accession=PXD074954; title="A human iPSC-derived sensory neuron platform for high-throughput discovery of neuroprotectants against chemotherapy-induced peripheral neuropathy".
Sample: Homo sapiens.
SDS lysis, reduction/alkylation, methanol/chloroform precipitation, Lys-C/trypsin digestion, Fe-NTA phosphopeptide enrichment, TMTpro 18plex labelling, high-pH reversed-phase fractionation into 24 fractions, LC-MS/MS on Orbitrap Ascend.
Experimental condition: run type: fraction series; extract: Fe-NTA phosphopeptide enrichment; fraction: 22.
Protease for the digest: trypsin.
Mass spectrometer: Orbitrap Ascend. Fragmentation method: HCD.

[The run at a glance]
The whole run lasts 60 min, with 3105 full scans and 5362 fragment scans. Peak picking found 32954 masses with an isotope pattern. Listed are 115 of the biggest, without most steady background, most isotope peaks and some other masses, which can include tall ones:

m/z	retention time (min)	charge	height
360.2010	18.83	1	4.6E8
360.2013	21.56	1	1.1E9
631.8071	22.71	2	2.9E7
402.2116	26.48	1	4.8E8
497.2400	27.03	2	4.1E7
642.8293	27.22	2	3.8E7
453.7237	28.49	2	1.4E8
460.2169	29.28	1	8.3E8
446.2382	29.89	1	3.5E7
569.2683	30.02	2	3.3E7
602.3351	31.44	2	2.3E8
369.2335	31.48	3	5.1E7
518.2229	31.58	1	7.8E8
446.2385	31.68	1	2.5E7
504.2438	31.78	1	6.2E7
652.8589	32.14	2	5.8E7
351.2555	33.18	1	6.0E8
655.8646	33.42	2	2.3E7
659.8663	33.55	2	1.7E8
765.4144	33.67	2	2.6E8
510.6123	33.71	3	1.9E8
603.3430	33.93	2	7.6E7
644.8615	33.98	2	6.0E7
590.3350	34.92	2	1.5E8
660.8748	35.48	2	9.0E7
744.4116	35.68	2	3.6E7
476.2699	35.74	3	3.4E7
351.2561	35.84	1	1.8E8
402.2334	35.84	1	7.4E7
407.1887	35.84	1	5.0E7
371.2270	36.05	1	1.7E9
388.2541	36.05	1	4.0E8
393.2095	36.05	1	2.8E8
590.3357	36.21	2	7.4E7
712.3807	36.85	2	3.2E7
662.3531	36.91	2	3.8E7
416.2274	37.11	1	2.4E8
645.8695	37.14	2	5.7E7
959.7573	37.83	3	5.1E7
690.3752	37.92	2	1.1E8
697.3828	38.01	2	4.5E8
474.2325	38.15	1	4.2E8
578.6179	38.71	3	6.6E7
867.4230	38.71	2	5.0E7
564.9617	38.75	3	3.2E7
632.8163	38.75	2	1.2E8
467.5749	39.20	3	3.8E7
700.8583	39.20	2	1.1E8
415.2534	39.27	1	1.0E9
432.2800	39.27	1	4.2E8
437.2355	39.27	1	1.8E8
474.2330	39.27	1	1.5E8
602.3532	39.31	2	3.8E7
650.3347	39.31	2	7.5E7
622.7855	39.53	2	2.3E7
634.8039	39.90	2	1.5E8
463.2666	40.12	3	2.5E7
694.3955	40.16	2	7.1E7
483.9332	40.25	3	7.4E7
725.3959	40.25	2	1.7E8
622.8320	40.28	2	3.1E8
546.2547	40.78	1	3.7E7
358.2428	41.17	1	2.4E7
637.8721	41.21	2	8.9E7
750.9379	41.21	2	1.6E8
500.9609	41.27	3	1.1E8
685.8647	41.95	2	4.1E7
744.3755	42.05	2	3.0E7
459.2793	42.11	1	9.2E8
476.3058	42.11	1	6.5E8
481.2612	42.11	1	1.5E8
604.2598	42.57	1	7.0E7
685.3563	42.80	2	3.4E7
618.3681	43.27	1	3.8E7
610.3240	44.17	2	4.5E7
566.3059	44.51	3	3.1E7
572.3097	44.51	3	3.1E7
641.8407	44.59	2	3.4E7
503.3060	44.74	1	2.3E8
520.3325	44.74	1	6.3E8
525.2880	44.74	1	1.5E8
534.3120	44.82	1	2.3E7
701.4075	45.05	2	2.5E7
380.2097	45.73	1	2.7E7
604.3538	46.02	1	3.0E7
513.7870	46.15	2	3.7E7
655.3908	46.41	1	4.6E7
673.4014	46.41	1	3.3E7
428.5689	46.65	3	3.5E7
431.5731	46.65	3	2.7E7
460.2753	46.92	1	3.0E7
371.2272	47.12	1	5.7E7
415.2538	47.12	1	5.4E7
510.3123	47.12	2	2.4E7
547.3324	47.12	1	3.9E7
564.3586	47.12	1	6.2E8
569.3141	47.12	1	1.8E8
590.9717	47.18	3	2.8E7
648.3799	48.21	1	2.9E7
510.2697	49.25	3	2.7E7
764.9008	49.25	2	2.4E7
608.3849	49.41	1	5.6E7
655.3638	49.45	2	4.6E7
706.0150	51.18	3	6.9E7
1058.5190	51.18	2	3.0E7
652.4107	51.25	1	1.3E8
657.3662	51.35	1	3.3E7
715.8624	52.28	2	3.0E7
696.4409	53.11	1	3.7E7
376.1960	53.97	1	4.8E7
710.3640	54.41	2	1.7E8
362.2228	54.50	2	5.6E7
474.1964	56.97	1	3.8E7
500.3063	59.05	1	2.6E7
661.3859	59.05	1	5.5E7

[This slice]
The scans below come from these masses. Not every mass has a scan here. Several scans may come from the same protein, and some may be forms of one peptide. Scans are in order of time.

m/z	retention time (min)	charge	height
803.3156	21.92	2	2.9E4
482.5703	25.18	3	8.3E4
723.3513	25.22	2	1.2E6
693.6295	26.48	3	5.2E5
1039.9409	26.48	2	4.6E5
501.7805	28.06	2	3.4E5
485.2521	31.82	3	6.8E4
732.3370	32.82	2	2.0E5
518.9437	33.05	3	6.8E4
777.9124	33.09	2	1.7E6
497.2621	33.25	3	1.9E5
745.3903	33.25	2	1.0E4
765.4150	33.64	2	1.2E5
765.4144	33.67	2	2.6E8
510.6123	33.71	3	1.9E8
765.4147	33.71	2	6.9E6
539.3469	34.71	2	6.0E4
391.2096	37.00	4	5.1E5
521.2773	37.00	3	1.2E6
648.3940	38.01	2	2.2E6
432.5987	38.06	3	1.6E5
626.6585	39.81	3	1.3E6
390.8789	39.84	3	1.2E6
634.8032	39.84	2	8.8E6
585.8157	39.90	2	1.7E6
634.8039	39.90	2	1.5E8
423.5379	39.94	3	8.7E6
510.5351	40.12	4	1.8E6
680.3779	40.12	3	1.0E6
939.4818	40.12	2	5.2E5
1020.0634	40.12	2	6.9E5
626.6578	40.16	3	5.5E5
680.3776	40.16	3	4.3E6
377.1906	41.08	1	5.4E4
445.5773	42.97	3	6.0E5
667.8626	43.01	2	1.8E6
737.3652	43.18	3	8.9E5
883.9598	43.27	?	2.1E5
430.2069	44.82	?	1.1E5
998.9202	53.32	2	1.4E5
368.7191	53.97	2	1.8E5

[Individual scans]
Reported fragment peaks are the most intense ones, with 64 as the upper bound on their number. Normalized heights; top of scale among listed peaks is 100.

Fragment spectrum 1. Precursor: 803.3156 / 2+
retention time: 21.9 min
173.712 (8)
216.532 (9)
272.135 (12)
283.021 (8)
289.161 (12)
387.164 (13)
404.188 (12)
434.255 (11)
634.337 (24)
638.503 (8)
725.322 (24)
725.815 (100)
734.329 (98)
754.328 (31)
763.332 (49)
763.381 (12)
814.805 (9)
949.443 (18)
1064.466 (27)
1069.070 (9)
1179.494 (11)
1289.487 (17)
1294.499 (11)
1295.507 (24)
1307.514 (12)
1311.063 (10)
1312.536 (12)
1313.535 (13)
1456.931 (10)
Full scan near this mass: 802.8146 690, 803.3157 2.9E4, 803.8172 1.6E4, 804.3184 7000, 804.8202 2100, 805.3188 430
Peak assignments: no assignments
Match: no confident match

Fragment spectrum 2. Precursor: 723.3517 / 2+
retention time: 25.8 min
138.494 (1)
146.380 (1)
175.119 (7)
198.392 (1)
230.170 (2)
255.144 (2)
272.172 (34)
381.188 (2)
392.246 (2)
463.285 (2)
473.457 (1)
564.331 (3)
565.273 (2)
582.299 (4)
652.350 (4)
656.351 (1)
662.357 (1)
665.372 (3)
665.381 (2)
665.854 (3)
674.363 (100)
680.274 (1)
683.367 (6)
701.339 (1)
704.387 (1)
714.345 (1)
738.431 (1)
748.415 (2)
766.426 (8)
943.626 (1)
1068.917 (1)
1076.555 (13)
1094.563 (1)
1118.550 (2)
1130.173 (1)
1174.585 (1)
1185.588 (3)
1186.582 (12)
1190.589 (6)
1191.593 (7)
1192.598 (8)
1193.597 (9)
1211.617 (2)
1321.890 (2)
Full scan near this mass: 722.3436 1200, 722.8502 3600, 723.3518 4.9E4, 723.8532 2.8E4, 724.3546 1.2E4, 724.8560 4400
Peak assignments:
175.119  y(1)
255.144  y(2)-NH3
272.172  y(2)
392.246  b(1)
463.285  b(2)
564.331  b(3)
582.299  y(6)-H3PO4
665.381  b(4)
674.363  prec-H3PO4++
680.274  y(6)
714.345  prec-H2O++
738.431  a(5)
748.415  b(5)-H2O
766.426  b(5)
1076.555  b(9)-H3PO4
Match: [TMTpro]-SATTTPSGS[Phospho]PR
Estimated probability: 0.95
Close rivals: [TMTpro]-SATTTPS[Phospho]GSPR, probability 0.05

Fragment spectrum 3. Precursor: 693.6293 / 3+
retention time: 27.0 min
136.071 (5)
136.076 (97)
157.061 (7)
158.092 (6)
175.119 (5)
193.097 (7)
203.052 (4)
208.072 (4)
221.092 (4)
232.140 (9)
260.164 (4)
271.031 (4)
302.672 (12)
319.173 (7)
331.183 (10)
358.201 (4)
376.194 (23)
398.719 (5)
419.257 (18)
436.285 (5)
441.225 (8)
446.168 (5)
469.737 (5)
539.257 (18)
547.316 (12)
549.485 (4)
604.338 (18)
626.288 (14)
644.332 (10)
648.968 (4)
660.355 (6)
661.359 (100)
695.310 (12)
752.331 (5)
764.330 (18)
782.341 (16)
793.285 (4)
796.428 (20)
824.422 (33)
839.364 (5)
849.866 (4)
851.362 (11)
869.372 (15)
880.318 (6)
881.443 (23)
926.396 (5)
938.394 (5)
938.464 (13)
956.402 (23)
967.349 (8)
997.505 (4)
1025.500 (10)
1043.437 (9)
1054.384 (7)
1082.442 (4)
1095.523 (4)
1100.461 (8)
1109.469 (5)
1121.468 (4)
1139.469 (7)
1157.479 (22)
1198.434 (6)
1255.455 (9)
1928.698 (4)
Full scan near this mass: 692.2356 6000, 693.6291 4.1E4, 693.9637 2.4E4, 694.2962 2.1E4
Peak assignments:
136.076  imm. Y
158.092  y(1)-NH3
175.119  y(1)
193.097  int(GY-CO)
221.092  int(GY)
232.140  y(2)
319.173  y(3)
376.194  y(4)
419.257  b(1)
539.257  y(5)
547.316  b(2)
604.338  b(3)
626.288  y(6)
644.332  b(4)-NH3
661.359  b(4)
695.310  y(7)-H3PO4
782.341  y(8)-H3PO4
793.285  y(7)
796.428  a(5)
824.422  b(5)
869.372  y(9)-H3PO4
880.318  y(8)
881.443  b(6)
938.464  b(7)
956.402  y(10)-H3PO4
967.349  y(9)
997.505  a(8)
1025.500  b(8)
1043.437  y(11)-H3PO4
1054.384  y(10)
1100.461  y(12)-H3PO4
1157.479  y(13)-H3PO4
1198.434  y(12)
1255.455  y(13)
Match: [TMTpro]-NQGGYGGSSSSS[Phospho]SYGSGR
Estimated probability: 0.95

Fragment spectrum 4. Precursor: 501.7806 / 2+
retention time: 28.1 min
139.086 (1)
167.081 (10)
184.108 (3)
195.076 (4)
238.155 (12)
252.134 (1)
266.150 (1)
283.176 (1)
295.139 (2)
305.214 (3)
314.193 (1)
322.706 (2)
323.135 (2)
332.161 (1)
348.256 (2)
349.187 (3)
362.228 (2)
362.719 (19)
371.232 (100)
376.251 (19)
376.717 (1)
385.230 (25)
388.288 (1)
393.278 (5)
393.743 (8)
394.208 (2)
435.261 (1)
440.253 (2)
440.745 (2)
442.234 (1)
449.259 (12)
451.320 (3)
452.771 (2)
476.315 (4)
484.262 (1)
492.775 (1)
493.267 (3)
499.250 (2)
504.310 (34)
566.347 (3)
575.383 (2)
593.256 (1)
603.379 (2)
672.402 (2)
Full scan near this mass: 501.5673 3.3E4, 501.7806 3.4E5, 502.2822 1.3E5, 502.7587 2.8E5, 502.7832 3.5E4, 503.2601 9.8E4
Peak assignments:
266.150  int(VS[Dehydrated]P)
295.139  int(S[Dehydrated]PQ)
305.214  tag ion
348.256  a(1)
376.251  b(1)
394.208  int(QVS[Dehydrated]P)
476.315  a(2)
492.775  prec-H2O++
493.267  prec-NH3++
499.250  y(5)
504.310  b(2)
575.383  a(3)
603.379  b(3)
672.402  b(4)
Match: [TMTpro]-AQVS[Dehydrated]PQS
Estimated probability: 0.70
Close rivals: [TMTpro]-AQVSPQS[Dehydrated], probability 0.15

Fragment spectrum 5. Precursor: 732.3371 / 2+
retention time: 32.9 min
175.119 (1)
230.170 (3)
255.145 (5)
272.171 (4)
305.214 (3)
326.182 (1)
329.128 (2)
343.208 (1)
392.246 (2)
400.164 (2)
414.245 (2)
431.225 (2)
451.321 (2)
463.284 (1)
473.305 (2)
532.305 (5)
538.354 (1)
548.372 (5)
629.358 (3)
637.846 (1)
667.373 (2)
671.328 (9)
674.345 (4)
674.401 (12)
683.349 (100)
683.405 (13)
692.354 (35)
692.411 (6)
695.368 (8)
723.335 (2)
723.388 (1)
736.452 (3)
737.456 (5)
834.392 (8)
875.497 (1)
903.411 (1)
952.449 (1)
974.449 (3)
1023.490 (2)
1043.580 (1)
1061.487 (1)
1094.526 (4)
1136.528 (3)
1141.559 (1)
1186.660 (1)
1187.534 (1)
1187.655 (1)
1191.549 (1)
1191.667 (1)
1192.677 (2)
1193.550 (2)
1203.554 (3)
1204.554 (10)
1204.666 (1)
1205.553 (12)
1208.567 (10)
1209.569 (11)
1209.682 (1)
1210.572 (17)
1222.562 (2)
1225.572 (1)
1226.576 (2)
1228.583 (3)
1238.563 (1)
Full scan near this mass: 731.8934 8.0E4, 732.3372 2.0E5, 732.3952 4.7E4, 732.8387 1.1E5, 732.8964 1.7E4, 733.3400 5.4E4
Peak assignments:
175.119  y(1)
255.145  y(2)-NH3
272.171  y(2)
305.214  tag ion
326.182  y(3)-NH3
329.128  int(PC[Carbamidomethyl]A)
343.208  y(3)
392.246  b(1)
400.164  int(PC[Carbamidomethyl]AA)
414.245  y(4)
463.284  b(2)
532.305  b(3)-H3PO4
671.328  y(6)
683.349  prec-H3PO4++
695.368  b(4)-H3PO4
723.335  prec-H2O++
834.392  y(7)
903.411  y(8)-H3PO4
952.449  b(6)-H3PO4
974.449  y(9)-H3PO4
1023.490  b(7)-H3PO4
1094.526  b(8)-H3PO4
Match: [TMTpro]-SAS[Phospho]YPC[Carbamidomethyl]AAPR
Estimated probability: 0.99

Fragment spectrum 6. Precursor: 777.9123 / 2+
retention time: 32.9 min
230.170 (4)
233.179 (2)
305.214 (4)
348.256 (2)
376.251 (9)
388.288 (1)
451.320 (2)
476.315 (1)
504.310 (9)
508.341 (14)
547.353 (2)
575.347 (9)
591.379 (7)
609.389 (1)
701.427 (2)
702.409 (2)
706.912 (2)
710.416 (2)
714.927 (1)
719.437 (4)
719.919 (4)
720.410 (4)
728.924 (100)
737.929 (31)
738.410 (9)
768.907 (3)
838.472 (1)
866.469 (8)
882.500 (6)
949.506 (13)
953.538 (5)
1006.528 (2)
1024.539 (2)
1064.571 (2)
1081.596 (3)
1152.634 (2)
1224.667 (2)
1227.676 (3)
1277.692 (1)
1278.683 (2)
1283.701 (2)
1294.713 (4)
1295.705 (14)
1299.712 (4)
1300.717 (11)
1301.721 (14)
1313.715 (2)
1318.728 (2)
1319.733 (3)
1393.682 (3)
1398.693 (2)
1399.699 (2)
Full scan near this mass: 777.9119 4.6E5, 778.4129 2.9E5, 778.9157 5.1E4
Peak assignments:
305.214  tag ion
348.256  a(1)
376.251  b(1)
451.320  y(1)
476.315  a(2)
504.310  b(2)
508.341  y(2)
547.353  a(3)
575.347  b(3)
591.379  y(3)-H3PO4
710.416  a(4)
719.437  y(4)-H3PO4
728.924  prec-H3PO4++
738.410  b(4)
768.907  prec-H2O++
838.472  a(5)
866.469  b(5)
882.500  y(5)-H3PO4
949.506  b(6)-H3PO4
953.538  y(6)-H3PO4
1006.528  b(7)-H3PO4
1081.596  y(7)-H3PO4
Match: [TMTpro]-AQAYQT[Phospho]GK[TMTpro]
Estimated probability: 0.99

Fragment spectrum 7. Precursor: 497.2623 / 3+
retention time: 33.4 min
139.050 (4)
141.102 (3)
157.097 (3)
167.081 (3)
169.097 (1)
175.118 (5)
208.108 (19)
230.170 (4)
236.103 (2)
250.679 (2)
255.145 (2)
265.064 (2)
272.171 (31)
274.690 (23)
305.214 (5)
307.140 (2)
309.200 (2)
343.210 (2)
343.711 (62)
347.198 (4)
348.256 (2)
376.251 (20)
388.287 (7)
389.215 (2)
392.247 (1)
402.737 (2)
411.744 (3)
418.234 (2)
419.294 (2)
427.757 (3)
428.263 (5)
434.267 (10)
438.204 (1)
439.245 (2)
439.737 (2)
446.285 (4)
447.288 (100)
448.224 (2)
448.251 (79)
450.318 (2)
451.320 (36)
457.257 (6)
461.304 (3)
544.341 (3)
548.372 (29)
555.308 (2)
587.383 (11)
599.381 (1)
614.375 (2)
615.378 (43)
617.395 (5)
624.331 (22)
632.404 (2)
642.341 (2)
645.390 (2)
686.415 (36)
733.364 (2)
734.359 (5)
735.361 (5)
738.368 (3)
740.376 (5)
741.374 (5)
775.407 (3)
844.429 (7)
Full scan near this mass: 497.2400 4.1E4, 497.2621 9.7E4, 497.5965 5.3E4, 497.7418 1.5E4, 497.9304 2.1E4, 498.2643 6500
Peak assignments:
141.102  int(AP-CO)
169.097  int(AP)
274.690  y(2)++
305.214  tag ion
309.200  y(3)-H3PO4++
348.256  a(1)
376.251  b(1)
389.215  y(4)-H3PO4++
419.294  a(2)
438.204  y(4)++
447.288  b(2)
451.320  y(1)
544.341  b(3)
548.372  y(2)
587.383  a(4)
615.378  b(4)
617.395  y(3)-H3PO4
775.407  b(5)
844.429  b(6)-H3PO4
Match: [TMTpro]-AAPAC[Carbamidomethyl]S[Phospho]PK[TMTpro]
Estimated probability: 0.99

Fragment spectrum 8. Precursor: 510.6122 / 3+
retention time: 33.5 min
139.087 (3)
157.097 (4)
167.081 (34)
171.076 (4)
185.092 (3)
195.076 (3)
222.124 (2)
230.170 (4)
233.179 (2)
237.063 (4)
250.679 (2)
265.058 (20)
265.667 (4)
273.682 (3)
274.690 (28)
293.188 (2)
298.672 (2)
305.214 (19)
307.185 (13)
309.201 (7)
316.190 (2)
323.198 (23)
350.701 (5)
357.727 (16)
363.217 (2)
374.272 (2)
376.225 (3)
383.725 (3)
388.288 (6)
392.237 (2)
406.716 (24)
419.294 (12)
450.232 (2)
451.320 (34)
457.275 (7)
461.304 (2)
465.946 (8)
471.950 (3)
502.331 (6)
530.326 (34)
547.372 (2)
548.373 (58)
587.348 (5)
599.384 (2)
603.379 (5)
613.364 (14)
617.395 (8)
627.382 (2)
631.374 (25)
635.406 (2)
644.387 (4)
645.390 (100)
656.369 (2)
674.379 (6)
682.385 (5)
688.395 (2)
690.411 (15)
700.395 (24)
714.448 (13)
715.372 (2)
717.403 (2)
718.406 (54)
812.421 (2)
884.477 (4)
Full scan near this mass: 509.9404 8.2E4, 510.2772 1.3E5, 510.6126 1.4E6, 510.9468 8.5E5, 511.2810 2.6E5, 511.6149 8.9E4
Peak assignments:
157.097  int(SP-CO)
167.081  int(SP-H2O)
185.092  int(SP)
237.063  int(PS[Phospho]-CO)
265.058  int(PS[Phospho])
274.690  y(2)++
305.214  tag ion
309.201  y(3)-H3PO4++
357.727  y(4)-H3PO4++
374.272  a(1)
406.716  y(4)++
450.232  y(5)++
451.320  y(1)
502.331  a(2)
530.326  b(2)
548.373  y(2)
603.379  a(3)
613.364  b(3)-H2O
617.395  y(3)-H3PO4
631.374  b(3)
690.411  a(4)
700.395  b(4)-H2O
714.448  y(4)-H3PO4
715.372  y(3)
718.406  b(4)
812.421  y(4)
884.477  b(6)-H3PO4
Match: [TMTpro]-PQTSPS[Phospho]PK[TMTpro]
Estimated probability: 0.99

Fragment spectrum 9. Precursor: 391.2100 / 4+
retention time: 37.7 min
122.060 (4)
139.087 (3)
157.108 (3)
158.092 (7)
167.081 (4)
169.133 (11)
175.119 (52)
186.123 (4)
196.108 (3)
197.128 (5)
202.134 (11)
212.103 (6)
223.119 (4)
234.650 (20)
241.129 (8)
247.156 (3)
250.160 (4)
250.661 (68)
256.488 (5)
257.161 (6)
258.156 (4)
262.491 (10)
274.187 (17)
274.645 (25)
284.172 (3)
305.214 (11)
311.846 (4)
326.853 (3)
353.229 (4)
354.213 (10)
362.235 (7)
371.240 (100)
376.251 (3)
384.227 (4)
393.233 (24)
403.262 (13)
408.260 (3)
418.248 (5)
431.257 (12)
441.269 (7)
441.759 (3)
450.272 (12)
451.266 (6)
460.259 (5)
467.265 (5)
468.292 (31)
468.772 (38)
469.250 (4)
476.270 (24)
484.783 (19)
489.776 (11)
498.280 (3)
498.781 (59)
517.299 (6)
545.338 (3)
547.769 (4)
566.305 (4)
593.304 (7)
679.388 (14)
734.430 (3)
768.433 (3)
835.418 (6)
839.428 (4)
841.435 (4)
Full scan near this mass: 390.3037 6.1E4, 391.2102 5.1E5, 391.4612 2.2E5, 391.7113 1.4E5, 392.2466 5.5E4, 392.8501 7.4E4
Peak assignments:
157.108  y(1)-H2O
158.092  y(1)-NH3
169.133  int(PV-CO)
175.119  y(1)
186.123  y(3)++
197.128  int(PV)
212.103  int(PN)
234.650  y(4)++
257.161  y(2)-NH3
258.156  int(TR)
274.187  y(2)
305.214  tag ion
353.229  y(3)-H2O
354.213  y(3)-NH3
362.235  b(1)
371.240  y(3)
393.233  b(5)-H3PO4++
418.248  y(7)++
431.257  b(2)-H3PO4
441.759  b(6)-H3PO4++
451.266  y(4)-NH3
460.259  y(8)-NH3++
468.292  y(4)
468.772  y(8)++
469.250  int(TRPN)
498.781  b(7)-H3PO4++
517.299  y(9)++
547.769  b(7)++
566.305  int(PTRPN)
679.388  y(6)
Match: [TMTpro]-GS[Phospho]PTRPNPPVR
Estimated probability: 0.98

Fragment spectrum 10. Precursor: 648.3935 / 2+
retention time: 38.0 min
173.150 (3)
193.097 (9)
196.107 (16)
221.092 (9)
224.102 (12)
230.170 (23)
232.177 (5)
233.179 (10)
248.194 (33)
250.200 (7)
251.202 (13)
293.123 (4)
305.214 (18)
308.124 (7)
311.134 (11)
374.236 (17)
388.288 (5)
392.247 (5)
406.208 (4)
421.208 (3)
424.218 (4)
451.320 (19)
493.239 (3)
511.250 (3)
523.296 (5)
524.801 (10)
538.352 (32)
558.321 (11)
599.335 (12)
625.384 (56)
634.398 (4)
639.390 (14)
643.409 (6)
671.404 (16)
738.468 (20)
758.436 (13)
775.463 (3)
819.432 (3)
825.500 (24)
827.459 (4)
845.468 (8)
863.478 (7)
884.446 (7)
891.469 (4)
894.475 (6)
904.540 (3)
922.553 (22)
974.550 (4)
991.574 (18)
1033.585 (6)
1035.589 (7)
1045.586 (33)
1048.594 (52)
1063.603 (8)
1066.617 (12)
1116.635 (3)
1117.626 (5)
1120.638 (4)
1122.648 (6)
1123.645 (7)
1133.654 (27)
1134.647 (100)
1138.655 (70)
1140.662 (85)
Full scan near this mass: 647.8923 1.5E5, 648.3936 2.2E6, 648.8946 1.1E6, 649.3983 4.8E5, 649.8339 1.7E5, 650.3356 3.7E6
Peak assignments:
305.214  tag ion
374.236  b(1)
451.320  y(1)
538.352  y(2)
558.321  b(3)
625.384  y(3)
639.390  prec-H2O++
643.409  a(4)
671.404  b(4)
738.468  y(4)
758.436  b(5)
825.500  y(5)
827.459  b(6)-H2O
845.468  b(6)
904.540  y(6)-H2O
922.553  y(6)
Match: [TMTpro]-S[Dehydrated]PSLSSK[TMTpro]
Estimated probability: 0.90

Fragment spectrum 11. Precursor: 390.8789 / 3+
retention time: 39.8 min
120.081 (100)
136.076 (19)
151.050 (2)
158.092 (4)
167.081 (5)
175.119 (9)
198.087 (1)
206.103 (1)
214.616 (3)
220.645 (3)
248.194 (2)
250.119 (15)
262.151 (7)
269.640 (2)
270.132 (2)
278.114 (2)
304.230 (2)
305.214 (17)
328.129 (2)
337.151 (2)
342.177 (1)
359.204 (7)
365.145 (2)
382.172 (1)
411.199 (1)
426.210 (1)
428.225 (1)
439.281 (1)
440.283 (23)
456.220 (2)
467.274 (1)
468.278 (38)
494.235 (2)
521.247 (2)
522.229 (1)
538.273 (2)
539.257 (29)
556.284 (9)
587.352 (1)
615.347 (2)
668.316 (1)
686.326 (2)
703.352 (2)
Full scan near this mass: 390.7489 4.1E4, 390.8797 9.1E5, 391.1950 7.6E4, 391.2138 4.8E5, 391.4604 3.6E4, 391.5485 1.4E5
Peak assignments:
120.081  imm. F
136.076  imm. Y
158.092  y(1)-NH3
167.081  int(S[Dehydrated]P)
175.119  y(1)
198.087  int(QS[Dehydrated])
206.103  y(4)-NH3++
214.616  y(4)++
262.151  y(2)
269.640  y(5)-H2O++
270.132  y(5)-NH3++
305.214  tag ion
342.177  y(3)-NH3
359.204  y(3)
382.172  int(QS[Dehydrated]PS)
411.199  y(4)-NH3
428.225  y(4)
440.283  a(1)
468.278  b(1)
538.273  y(5)-H2O
539.257  y(5)-NH3
556.284  y(5)
587.352  a(2)
615.347  b(2)
686.326  y(6)-NH3
703.352  y(6)
Match: [TMTpro]-YFQS[Dehydrated]PSR
Estimated probability: 0.90

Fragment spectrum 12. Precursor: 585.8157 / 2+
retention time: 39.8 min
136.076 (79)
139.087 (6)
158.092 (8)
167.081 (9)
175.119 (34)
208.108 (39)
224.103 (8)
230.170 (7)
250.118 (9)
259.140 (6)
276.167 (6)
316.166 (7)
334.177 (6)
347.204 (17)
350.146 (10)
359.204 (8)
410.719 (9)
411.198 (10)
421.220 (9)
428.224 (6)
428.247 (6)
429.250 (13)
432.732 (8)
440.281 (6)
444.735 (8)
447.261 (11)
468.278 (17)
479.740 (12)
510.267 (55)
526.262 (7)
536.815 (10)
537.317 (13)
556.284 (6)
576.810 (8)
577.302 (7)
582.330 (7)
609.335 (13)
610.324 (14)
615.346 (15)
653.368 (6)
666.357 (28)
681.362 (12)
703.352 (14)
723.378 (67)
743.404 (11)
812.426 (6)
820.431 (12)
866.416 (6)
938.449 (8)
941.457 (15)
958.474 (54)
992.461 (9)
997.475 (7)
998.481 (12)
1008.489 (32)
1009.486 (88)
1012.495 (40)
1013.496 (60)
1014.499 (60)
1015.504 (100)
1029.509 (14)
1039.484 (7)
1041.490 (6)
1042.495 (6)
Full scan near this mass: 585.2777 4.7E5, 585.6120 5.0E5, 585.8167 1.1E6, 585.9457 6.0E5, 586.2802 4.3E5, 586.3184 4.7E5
Same neutral mass as scan 11, in a different charge state and at about the same time. Shared peaks include that scan's b(1), b(2), y(1), y(3), y(4), y(5) and y(6).
Peak assignments:
136.076  imm. Y
158.092  y(1)-NH3
175.119  y(1)
359.204  y(3)
411.198  y(4)-NH3
428.224  y(4)
440.281  a(1)
468.278  b(1)
556.284  y(5)
576.810  prec-H2O++
577.302  prec-NH3++
615.346  b(2)
703.352  y(6)
743.404  b(3)
812.426  b(4)
Match: [TMTpro]-YFQS[Dehydrated]PSR
Estimated probability: 0.70

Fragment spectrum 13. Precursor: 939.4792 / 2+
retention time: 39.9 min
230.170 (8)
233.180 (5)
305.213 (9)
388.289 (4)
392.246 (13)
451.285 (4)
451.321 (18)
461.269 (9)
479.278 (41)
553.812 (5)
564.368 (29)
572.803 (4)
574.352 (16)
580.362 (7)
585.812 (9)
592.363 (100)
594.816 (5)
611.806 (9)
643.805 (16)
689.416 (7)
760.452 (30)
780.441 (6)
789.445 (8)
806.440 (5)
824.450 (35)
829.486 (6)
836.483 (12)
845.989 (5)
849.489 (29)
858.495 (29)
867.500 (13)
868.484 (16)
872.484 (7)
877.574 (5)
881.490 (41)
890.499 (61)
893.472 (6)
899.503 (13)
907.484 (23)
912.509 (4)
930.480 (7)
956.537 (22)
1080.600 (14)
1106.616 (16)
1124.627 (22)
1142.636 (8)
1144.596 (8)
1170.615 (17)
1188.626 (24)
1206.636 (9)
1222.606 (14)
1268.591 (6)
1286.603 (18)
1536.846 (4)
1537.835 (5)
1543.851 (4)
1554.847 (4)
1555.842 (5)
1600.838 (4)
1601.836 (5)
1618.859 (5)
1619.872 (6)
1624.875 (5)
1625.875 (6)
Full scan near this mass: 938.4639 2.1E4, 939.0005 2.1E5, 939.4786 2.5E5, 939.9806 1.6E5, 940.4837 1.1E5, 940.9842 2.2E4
Peak assignments:
305.213  tag ion
392.246  b(1)
451.285  a(2)
451.321  y(1)
461.269  b(2)-H2O
479.278  b(2)
564.368  a(3)
574.352  b(3)-H2O
580.362  y(2)
592.363  b(3)
594.816  y(8)-H3PO4++
611.806  y(8)-CH4SO++
643.805  y(8)++
689.416  b(4)
760.452  y(4)-CH4SO
806.440  y(4)-H2O
824.450  y(4)
890.499  prec-H3PO4++
893.472  y(5)-H3PO4
907.484  prec-CH4SO++
930.480  prec-H2O++
956.537  b(7)-H3PO4
1188.626  y(8)-H3PO4
1222.606  y(8)-CH4SO
1268.591  y(8)-H2O
1286.603  y(8)
Match: [TMTpro]-SSLPPTS[Phospho]PM[Oxidation]EK[TMTpro]
Estimated probability: 0.95

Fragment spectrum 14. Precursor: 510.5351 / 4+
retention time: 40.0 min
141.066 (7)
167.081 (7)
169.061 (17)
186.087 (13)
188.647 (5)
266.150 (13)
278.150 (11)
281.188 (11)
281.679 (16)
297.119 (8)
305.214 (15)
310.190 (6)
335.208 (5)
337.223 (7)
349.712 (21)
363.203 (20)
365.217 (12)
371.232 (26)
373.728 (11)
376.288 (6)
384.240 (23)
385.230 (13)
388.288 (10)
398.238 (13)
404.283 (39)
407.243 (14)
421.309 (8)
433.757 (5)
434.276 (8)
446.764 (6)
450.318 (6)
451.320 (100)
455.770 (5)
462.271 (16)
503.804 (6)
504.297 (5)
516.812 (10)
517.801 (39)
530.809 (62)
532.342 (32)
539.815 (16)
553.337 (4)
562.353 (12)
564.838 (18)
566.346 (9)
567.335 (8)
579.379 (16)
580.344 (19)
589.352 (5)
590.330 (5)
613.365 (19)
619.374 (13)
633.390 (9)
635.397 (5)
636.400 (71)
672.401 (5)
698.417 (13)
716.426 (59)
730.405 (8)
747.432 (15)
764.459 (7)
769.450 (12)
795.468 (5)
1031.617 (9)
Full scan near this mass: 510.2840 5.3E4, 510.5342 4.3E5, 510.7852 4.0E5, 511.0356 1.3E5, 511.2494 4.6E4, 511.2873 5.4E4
Peak assignments:
186.087  int(QG)
266.150  int(PPA)
281.679  y(2)-NH3++
305.214  tag ion
310.190  y(3)-NH3++
363.203  int(PPPA)
365.217  int(PPAV)
376.288  a(1)
404.283  b(1)
451.320  y(1)
462.271  int(PPPAV)
532.342  b(2)
562.353  y(2)-NH3
564.838  y(8)++
579.379  y(2)
590.330  int(PPPAVQ)
613.365  y(9)++
619.374  y(3)-NH3
633.390  b(3)
636.400  y(3)
716.426  b(4)-H3PO4
747.432  y(4)-NH3
764.459  y(4)
1031.617  y(7)
Match: [TMTpro]-VQTT[Phospho]PPPAVQGQK[TMTpro]
Estimated probability: 0.98

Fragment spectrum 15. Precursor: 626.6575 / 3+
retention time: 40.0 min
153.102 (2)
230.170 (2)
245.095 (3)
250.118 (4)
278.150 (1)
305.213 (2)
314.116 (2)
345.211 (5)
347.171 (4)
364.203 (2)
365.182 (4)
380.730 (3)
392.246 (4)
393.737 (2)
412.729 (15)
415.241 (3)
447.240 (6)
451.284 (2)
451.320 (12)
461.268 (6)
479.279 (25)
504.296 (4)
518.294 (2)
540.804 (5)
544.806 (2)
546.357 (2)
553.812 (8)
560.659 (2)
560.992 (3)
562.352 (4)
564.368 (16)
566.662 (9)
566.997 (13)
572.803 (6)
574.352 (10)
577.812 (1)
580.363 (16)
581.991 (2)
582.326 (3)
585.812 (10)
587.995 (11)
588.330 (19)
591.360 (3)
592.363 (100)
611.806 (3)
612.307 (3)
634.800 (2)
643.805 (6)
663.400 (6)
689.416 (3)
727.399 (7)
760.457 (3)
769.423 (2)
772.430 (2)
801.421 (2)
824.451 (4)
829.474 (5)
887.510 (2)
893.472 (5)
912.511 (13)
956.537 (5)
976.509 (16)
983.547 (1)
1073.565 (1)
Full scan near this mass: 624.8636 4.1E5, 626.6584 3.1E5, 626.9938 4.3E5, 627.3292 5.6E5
The same neutral mass as scan 13, at another charge and at about the same time. The peaks in common include that scan's b(1), b(2), b(3), b(4), y(1), y(2), y(4) and y(8)++.
Peak assignments:
245.095  int(PM[Oxidation])
305.213  tag ion
364.203  y(3)++
380.730  y(4)-CH4SO++
392.246  b(1)
412.729  y(4)++
447.240  y(5)-H3PO4++
451.284  a(2)
451.320  y(1)
461.268  b(2)-H2O
479.279  b(2)
562.352  y(2)-H2O
564.368  a(3)
574.352  b(3)-H2O
580.363  y(2)
592.363  b(3)
611.806  y(8)-CH4SO++
612.307  y(8)-CH4SO++ isotope
634.800  y(8)-H2O++
643.805  y(8)++
663.400  y(3)-CH4SO
689.416  b(4)
727.399  y(3)
760.457  y(4)-CH4SO
824.451  y(4)
887.510  b(6)
893.472  y(5)-H3PO4
956.537  b(7)-H3PO4
Match: [TMTpro]-SSLPPTS[Phospho]PM[Oxidation]EK[TMTpro]
Estimated probability: 0.99

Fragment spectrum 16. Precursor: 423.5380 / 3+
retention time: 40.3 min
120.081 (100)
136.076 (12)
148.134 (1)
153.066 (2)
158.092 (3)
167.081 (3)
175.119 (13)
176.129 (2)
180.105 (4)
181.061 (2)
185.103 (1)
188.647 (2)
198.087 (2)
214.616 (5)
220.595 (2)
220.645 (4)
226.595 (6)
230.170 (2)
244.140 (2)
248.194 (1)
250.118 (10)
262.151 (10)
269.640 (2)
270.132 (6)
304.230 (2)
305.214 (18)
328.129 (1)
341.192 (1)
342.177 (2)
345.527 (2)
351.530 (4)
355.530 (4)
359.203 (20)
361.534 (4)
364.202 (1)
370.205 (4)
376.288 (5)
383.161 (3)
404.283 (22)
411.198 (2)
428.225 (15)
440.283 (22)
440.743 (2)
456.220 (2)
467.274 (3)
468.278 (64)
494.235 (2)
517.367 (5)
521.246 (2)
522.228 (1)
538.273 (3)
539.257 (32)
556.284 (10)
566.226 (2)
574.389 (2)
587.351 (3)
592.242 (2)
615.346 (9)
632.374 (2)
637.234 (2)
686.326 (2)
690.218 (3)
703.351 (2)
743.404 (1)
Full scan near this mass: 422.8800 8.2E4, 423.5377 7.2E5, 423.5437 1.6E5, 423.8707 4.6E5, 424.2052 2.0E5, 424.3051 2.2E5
Relative to scan 11, the neutral mass is about 97.98 Da heavier. Recurring here: that scan's b(1), b(2), y(1), y(2) and y(3).
Peak assignments:
120.081  imm. F
136.076  imm. Y
158.092  y(1)-NH3
175.119  y(1)
180.105  y(3)++
214.616  y(4)-H3PO4++
244.140  y(2)-H2O
262.151  y(2)
305.214  tag ion
341.192  y(3)-H2O
342.177  y(3)-NH3
359.203  y(3)
428.225  y(4)-H3PO4
440.283  a(1)
468.278  b(1)
556.284  y(5)-H3PO4
587.351  a(2)
615.346  b(2)
637.234  y(5)-NH3
703.351  y(6)-H3PO4
743.404  b(3)
Match: [TMTpro]-YFQS[Phospho]PSR
Estimated probability: 0.99

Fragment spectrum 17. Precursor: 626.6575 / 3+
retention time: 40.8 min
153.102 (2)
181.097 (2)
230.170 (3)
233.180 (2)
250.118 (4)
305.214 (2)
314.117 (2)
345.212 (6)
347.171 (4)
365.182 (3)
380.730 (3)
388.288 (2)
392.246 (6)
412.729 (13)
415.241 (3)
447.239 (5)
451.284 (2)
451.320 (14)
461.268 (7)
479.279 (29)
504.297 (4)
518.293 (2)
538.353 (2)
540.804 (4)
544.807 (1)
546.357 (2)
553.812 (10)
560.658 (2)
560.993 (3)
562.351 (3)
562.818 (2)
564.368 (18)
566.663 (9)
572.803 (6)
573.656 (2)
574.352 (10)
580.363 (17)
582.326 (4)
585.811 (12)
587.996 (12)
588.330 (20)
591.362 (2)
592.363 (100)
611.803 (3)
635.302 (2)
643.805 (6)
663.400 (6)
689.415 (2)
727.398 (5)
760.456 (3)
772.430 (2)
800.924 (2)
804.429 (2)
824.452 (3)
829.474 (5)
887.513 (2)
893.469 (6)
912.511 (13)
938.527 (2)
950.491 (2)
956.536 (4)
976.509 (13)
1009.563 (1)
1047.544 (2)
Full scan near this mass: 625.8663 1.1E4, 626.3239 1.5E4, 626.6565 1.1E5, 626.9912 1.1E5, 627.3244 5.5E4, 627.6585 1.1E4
Same precursor as scan 15. Recurring here: scan 15's b(4), b(6), y(1), y(2), y(3), y(4), y(4)++ and y(8)++.
Peak assignments:
305.214  tag ion
380.730  y(4)-CH4SO++
392.246  b(1)
412.729  y(4)++
447.239  y(5)-H3PO4++
451.284  a(2)
451.320  y(1)
461.268  b(2)-H2O
479.279  b(2)
562.351  y(2)-H2O
564.368  a(3)
574.352  b(3)-H2O
580.363  y(2)
592.363  b(3)
611.803  y(8)-CH4SO++
643.805  y(8)++
663.400  y(3)-CH4SO
689.415  b(4)
727.398  y(3)
760.456  y(4)-CH4SO
824.452  y(4)
887.513  b(6)
893.469  y(5)-H3PO4
956.536  b(7)-H3PO4
Match: [TMTpro]-SSLPPTS[Phospho]PM[Oxidation]EK[TMTpro]
Estimated probability: 0.99

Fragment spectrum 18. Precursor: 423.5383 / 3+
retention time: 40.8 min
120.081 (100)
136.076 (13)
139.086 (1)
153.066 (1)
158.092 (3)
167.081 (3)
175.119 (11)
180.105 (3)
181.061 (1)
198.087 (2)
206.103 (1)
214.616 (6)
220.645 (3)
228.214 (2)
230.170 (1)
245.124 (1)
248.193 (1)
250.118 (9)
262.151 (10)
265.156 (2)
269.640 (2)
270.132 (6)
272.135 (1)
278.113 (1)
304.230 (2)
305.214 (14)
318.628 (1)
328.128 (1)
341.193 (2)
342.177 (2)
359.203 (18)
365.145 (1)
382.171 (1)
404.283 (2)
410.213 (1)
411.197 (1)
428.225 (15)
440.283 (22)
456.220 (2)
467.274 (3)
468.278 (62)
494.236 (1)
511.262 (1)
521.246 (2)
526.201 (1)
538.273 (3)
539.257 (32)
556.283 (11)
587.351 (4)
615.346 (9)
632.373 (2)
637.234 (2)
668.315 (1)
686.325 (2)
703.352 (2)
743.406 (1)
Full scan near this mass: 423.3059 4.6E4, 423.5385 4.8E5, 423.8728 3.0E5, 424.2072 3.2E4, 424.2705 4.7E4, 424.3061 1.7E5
The same precursor as scan 16. Shared peaks include scan 16's b(1), b(2), b(3), y(1), y(2), y(3) and y(3)++.
Peak assignments:
120.081  imm. F
136.076  imm. Y
158.092  y(1)-NH3
175.119  y(1)
180.105  y(3)++
214.616  y(4)-H3PO4++
245.124  y(2)-NH3
262.151  y(2)
305.214  tag ion
318.628  y(5)-H2O++
341.193  y(3)-H2O
342.177  y(3)-NH3
359.203  y(3)
428.225  y(4)-H3PO4
440.283  a(1)
468.278  b(1)
526.201  y(4)
556.283  y(5)-H3PO4
587.351  a(2)
615.346  b(2)
637.234  y(5)-NH3
703.352  y(6)-H3PO4
743.406  b(3)
Match: [TMTpro]-YFQS[Phospho]PSR
Estimated probability: 0.99

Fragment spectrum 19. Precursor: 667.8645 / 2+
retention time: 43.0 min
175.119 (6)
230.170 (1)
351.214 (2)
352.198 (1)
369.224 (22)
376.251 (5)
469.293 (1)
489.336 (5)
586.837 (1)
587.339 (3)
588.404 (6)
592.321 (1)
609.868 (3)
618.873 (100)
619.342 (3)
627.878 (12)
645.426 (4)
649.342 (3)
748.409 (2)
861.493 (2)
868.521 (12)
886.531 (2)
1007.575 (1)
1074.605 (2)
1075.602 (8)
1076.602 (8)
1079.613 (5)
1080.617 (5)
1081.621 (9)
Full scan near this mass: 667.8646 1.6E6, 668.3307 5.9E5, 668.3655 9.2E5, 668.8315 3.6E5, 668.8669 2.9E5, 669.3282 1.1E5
Peak assignments:
175.119  y(1)
351.214  y(3)-H2O
352.198  y(3)-NH3
369.224  y(3)
376.251  b(1)
489.336  b(2)
588.404  b(3)
592.321  y(6)-H3PO4
618.873  prec-H3PO4++
645.426  b(4)
649.342  y(7)-H3PO4
748.409  y(8)-H3PO4
861.493  y(9)-H3PO4
868.521  b(7)-H3PO4
Match: [TMTpro]-ALVGPGS[Phospho]PPR
Estimated probability: 0.99

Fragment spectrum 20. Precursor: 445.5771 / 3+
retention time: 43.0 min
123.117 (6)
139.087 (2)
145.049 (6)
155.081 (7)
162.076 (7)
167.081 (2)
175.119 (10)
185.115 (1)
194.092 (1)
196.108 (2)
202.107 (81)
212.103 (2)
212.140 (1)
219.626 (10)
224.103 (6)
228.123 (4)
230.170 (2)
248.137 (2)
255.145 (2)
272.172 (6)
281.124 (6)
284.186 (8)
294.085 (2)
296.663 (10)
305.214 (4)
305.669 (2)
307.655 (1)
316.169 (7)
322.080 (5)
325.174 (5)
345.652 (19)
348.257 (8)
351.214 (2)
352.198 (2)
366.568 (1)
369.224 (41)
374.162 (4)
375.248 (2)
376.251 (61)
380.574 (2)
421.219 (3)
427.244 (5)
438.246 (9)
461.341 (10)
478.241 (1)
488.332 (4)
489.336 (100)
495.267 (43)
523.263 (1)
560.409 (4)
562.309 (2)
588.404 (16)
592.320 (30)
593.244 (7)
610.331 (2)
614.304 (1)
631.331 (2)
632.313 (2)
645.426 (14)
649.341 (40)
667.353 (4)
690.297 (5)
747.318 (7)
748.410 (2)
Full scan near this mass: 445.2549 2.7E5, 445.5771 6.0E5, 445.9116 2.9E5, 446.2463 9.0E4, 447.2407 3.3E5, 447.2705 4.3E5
Same neutral mass as scan 19, at another charge and at about the same time. Recurring here: scan 19's b(1), b(2), b(3), b(4), y(1) and y(3).
Peak assignments:
155.081  int(GP)
175.119  y(1)
185.115  y(3)++
212.103  int(GPG)
219.626  y(4)-H3PO4++
248.137  y(5)-H3PO4++
255.145  y(2)-NH3
272.172  y(2)
296.663  y(6)-H3PO4++
305.214  tag ion
322.080  int(PGS[Phospho])
325.174  y(7)-H3PO4++
345.652  y(6)++
348.257  a(1)
351.214  y(3)-H2O
352.198  y(3)-NH3
369.224  y(3)
374.162  y(7)++
376.251  b(1)
438.246  y(4)-H3PO4
461.341  a(2)
489.336  b(2)
495.267  y(5)-H3PO4
560.409  a(3)
588.404  b(3)
592.320  y(6)-H3PO4
593.244  y(5)
645.426  b(4)
649.341  y(7)-H3PO4
690.297  y(6)
747.318  y(7)
748.410  y(8)-H3PO4
Match: [TMTpro]-ALVGPGS[Phospho]PPR
Estimated probability: 0.99

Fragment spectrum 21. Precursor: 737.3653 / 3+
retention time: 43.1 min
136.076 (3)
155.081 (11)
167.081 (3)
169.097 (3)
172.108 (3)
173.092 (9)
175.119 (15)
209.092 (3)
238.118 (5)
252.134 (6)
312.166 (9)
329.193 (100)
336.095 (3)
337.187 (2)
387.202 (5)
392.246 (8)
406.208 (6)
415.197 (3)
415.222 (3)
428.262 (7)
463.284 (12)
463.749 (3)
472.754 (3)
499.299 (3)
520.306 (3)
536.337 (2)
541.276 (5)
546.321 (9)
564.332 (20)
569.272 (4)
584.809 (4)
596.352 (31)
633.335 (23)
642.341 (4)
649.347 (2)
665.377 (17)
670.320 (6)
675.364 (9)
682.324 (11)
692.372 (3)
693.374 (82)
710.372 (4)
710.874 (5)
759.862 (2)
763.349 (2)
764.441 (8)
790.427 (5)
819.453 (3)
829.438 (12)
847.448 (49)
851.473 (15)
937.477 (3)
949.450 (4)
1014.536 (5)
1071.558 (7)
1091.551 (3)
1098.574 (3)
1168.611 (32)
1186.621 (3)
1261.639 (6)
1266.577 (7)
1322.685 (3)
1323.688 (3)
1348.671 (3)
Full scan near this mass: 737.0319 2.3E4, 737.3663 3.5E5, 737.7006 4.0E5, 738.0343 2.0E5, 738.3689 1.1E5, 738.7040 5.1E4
Peak assignments:
136.076  imm. Y
155.081  int(PG)
169.097  int(PA)
173.092  int(AT)
175.119  y(1)
252.134  int(PGP)
312.166  y(3)-NH3
329.193  y(3)
336.095  int(S[Phospho]PA)
392.246  b(1)
406.208  int(PGPPG)
415.197  int(PPGY)
428.262  y(4)
463.284  b(2)
499.299  y(5)
536.337  a(3)
546.321  b(3)-H2O
564.332  b(3)
569.272  int(PGPPGY)
584.809  y(12)-H3PO4++
596.352  y(6)
633.335  y(13)-H3PO4++
665.377  y(7)-H3PO4
675.364  b(4)-H2O
682.324  y(13)++
693.374  b(4)
710.372  y(15)-H3PO4++
710.874  y(15)-H3PO4++ isotope
763.349  y(7)
764.441  y(8)-H3PO4
790.427  b(5)
819.453  a(6)
829.438  b(6)-H2O
847.448  b(6)
851.473  y(9)-H3PO4
949.450  y(9)
1014.536  y(10)-H3PO4
1071.558  y(11)-H3PO4
1098.574  b(9)
1168.611  y(12)-H3PO4
1261.639  b(10)
1266.577  y(12)
1322.685  y(14)-H3PO4
1323.688  y(14)-H3PO4 isotope
1348.671  b(11)
Match: [TMTpro]-SATEPGPPGYSVS[Phospho]PAVPGR
Estimated probability: 0.99

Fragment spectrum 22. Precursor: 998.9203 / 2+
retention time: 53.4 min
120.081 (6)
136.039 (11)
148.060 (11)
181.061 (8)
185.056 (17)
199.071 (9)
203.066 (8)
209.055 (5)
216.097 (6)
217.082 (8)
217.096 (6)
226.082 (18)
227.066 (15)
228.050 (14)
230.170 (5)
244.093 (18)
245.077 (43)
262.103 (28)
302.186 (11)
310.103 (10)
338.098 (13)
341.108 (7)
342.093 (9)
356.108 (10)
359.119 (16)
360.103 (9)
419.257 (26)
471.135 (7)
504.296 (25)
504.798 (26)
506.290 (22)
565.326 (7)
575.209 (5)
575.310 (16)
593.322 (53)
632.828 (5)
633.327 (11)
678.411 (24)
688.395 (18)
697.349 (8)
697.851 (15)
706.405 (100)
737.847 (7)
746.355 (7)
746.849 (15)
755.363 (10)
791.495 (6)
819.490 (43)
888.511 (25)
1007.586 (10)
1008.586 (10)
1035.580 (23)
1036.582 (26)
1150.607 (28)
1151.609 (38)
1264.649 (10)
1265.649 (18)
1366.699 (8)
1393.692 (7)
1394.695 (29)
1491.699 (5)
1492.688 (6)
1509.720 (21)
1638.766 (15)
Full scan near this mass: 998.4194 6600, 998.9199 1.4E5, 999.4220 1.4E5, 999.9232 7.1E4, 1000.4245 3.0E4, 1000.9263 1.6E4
Peak assignments:
120.081  imm. F
148.060  y(1)
244.093  y(2)-H2O
245.077  y(2)-NH3
262.103  y(2)
341.108  int(DNE-H2O)
359.119  int(DNE)
419.257  b(1)
506.290  b(2)
565.326  a(3)
575.310  b(3)-H2O
593.322  b(3)
678.411  a(4)
688.395  b(4)-H2O
706.405  b(4)
791.495  a(5)
819.490  b(5)
888.511  b(6)-H3PO4
1035.580  b(7)-H3PO4
1036.582  b(7)-H3PO4 isotope
1150.607  b(8)-H3PO4
1151.609  b(8)-H3PO4 isotope
1264.649  b(9)-H3PO4
1393.692  b(10)-H3PO4
Match: [TMTpro]-NSSLLS[Phospho]FDNEDENE
Estimated probability: 0.95

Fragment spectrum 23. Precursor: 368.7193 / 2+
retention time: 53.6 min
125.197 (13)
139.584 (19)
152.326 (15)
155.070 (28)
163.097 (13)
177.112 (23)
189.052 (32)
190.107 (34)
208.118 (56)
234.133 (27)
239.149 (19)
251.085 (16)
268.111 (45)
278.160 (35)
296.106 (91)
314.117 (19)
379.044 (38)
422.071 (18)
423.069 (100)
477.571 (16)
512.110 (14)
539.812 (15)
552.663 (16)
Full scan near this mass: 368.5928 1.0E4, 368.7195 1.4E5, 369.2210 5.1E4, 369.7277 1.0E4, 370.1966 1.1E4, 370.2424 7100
Peak assignments: no assignments
Match: unidentified

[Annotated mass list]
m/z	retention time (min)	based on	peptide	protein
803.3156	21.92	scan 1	unassigned	-
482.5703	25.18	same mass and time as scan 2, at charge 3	[TMTpro]-SATTTPSGS[Phospho]PR (site uncertain)	AAK1
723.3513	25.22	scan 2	[TMTpro]-SATTTPSGS[Phospho]PR (site uncertain)	AAK1
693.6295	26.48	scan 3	[TMTpro]-NQGGYGGSSSSS[Phospho]SYGSGR	HNRNPA1 (or a close relative)
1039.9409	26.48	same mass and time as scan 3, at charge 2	[TMTpro]-NQGGYGGSSSSS[Phospho]SYGSGR	HNRNPA1 (or a close relative)
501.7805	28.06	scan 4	[TMTpro]-AQVS[Dehydrated]PQS (uncertain)	SRRM1, if the peptide is right
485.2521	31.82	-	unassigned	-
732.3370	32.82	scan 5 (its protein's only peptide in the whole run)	[TMTpro]-SAS[Phospho]YPC[Carbamidomethyl]AAPR	ATG9A (rests on one peptide)
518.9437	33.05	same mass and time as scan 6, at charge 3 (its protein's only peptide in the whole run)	[TMTpro]-AQAYQT[Phospho]GK[TMTpro]	HSP90B1 (or a close relative) (rests on one peptide)
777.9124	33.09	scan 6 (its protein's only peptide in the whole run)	[TMTpro]-AQAYQT[Phospho]GK[TMTpro]	HSP90B1 (or a close relative) (rests on one peptide)
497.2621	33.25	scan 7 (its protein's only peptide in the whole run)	[TMTpro]-AAPAC[Carbamidomethyl]S[Phospho]PK[TMTpro]	ZNF775 (rests on one peptide)
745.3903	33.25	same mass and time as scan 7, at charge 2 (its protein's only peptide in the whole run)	[TMTpro]-AAPAC[Carbamidomethyl]S[Phospho]PK[TMTpro]	ZNF775 (rests on one peptide)
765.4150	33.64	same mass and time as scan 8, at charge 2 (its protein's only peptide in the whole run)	[TMTpro]-PQTSPS[Phospho]PK[TMTpro]	CAP1 (rests on one peptide)
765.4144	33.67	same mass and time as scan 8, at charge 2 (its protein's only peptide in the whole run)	[TMTpro]-PQTSPS[Phospho]PK[TMTpro]	CAP1 (rests on one peptide)
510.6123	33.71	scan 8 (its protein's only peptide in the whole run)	[TMTpro]-PQTSPS[Phospho]PK[TMTpro]	CAP1 (rests on one peptide)
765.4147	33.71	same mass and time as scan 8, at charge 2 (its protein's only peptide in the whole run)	[TMTpro]-PQTSPS[Phospho]PK[TMTpro]	CAP1 (rests on one peptide)
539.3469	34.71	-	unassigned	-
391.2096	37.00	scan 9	[TMTpro]-GS[Phospho]PTRPNPPVR	DPYSL3
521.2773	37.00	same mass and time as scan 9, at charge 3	[TMTpro]-GS[Phospho]PTRPNPPVR	DPYSL3
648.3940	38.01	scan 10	[TMTpro]-S[Dehydrated]PSLSSK[TMTpro]	SRRM1 (or a close relative)
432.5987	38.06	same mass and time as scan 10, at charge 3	[TMTpro]-S[Dehydrated]PSLSSK[TMTpro]	SRRM1 (or a close relative)
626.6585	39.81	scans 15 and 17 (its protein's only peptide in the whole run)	[TMTpro]-SSLPPTS[Phospho]PM[Oxidation]EK[TMTpro]	NHSL2 (rests on one peptide)
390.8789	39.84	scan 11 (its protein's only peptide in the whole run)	[TMTpro]-YFQS[Dehydrated]PSR	SRSF7 (rests on one peptide)
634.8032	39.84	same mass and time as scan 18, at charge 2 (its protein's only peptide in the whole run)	[TMTpro]-YFQS[Phospho]PSR	SRSF7 (rests on one peptide)
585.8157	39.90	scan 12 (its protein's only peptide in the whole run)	[TMTpro]-YFQS[Dehydrated]PSR (uncertain)	SRSF7, if the peptide is right (rests on one peptide)
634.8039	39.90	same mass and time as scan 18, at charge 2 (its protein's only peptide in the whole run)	[TMTpro]-YFQS[Phospho]PSR	SRSF7 (rests on one peptide)
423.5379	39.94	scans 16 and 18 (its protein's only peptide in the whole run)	[TMTpro]-YFQS[Phospho]PSR	SRSF7 (rests on one peptide)
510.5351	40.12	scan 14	[TMTpro]-VQTT[Phospho]PPPAVQGQK[TMTpro]	AAK1
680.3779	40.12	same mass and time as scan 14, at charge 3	[TMTpro]-VQTT[Phospho]PPPAVQGQK[TMTpro]	AAK1
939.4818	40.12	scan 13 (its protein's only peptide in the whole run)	[TMTpro]-SSLPPTS[Phospho]PM[Oxidation]EK[TMTpro]	NHSL2 (rests on one peptide)
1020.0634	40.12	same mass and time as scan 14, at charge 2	[TMTpro]-VQTT[Phospho]PPPAVQGQK[TMTpro]	AAK1
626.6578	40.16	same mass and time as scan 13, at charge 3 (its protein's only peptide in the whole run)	[TMTpro]-SSLPPTS[Phospho]PM[Oxidation]EK[TMTpro]	NHSL2 (rests on one peptide)
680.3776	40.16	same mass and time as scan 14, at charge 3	[TMTpro]-VQTT[Phospho]PPPAVQGQK[TMTpro]	AAK1
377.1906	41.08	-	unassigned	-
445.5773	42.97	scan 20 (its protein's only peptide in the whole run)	[TMTpro]-ALVGPGS[Phospho]PPR	KCNH2 (rests on one peptide)
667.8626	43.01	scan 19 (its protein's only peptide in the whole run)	[TMTpro]-ALVGPGS[Phospho]PPR	KCNH2 (rests on one peptide)
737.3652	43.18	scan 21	[TMTpro]-SATEPGPPGYSVS[Phospho]PAVPGR	HEPACAM
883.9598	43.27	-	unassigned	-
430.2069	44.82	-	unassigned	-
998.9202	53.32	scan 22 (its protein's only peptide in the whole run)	[TMTpro]-NSSLLS[Phospho]FDNEDENE	KIAA1143 (rests on one peptide)
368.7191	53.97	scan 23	unassigned	-

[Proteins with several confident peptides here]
- Scans 2 and 14: 2 peptides of AP2-associated protein kinase 1 (AAK1, Q2M2I8). These scans cover residues 603-615 and 670-680 of its 961 residues.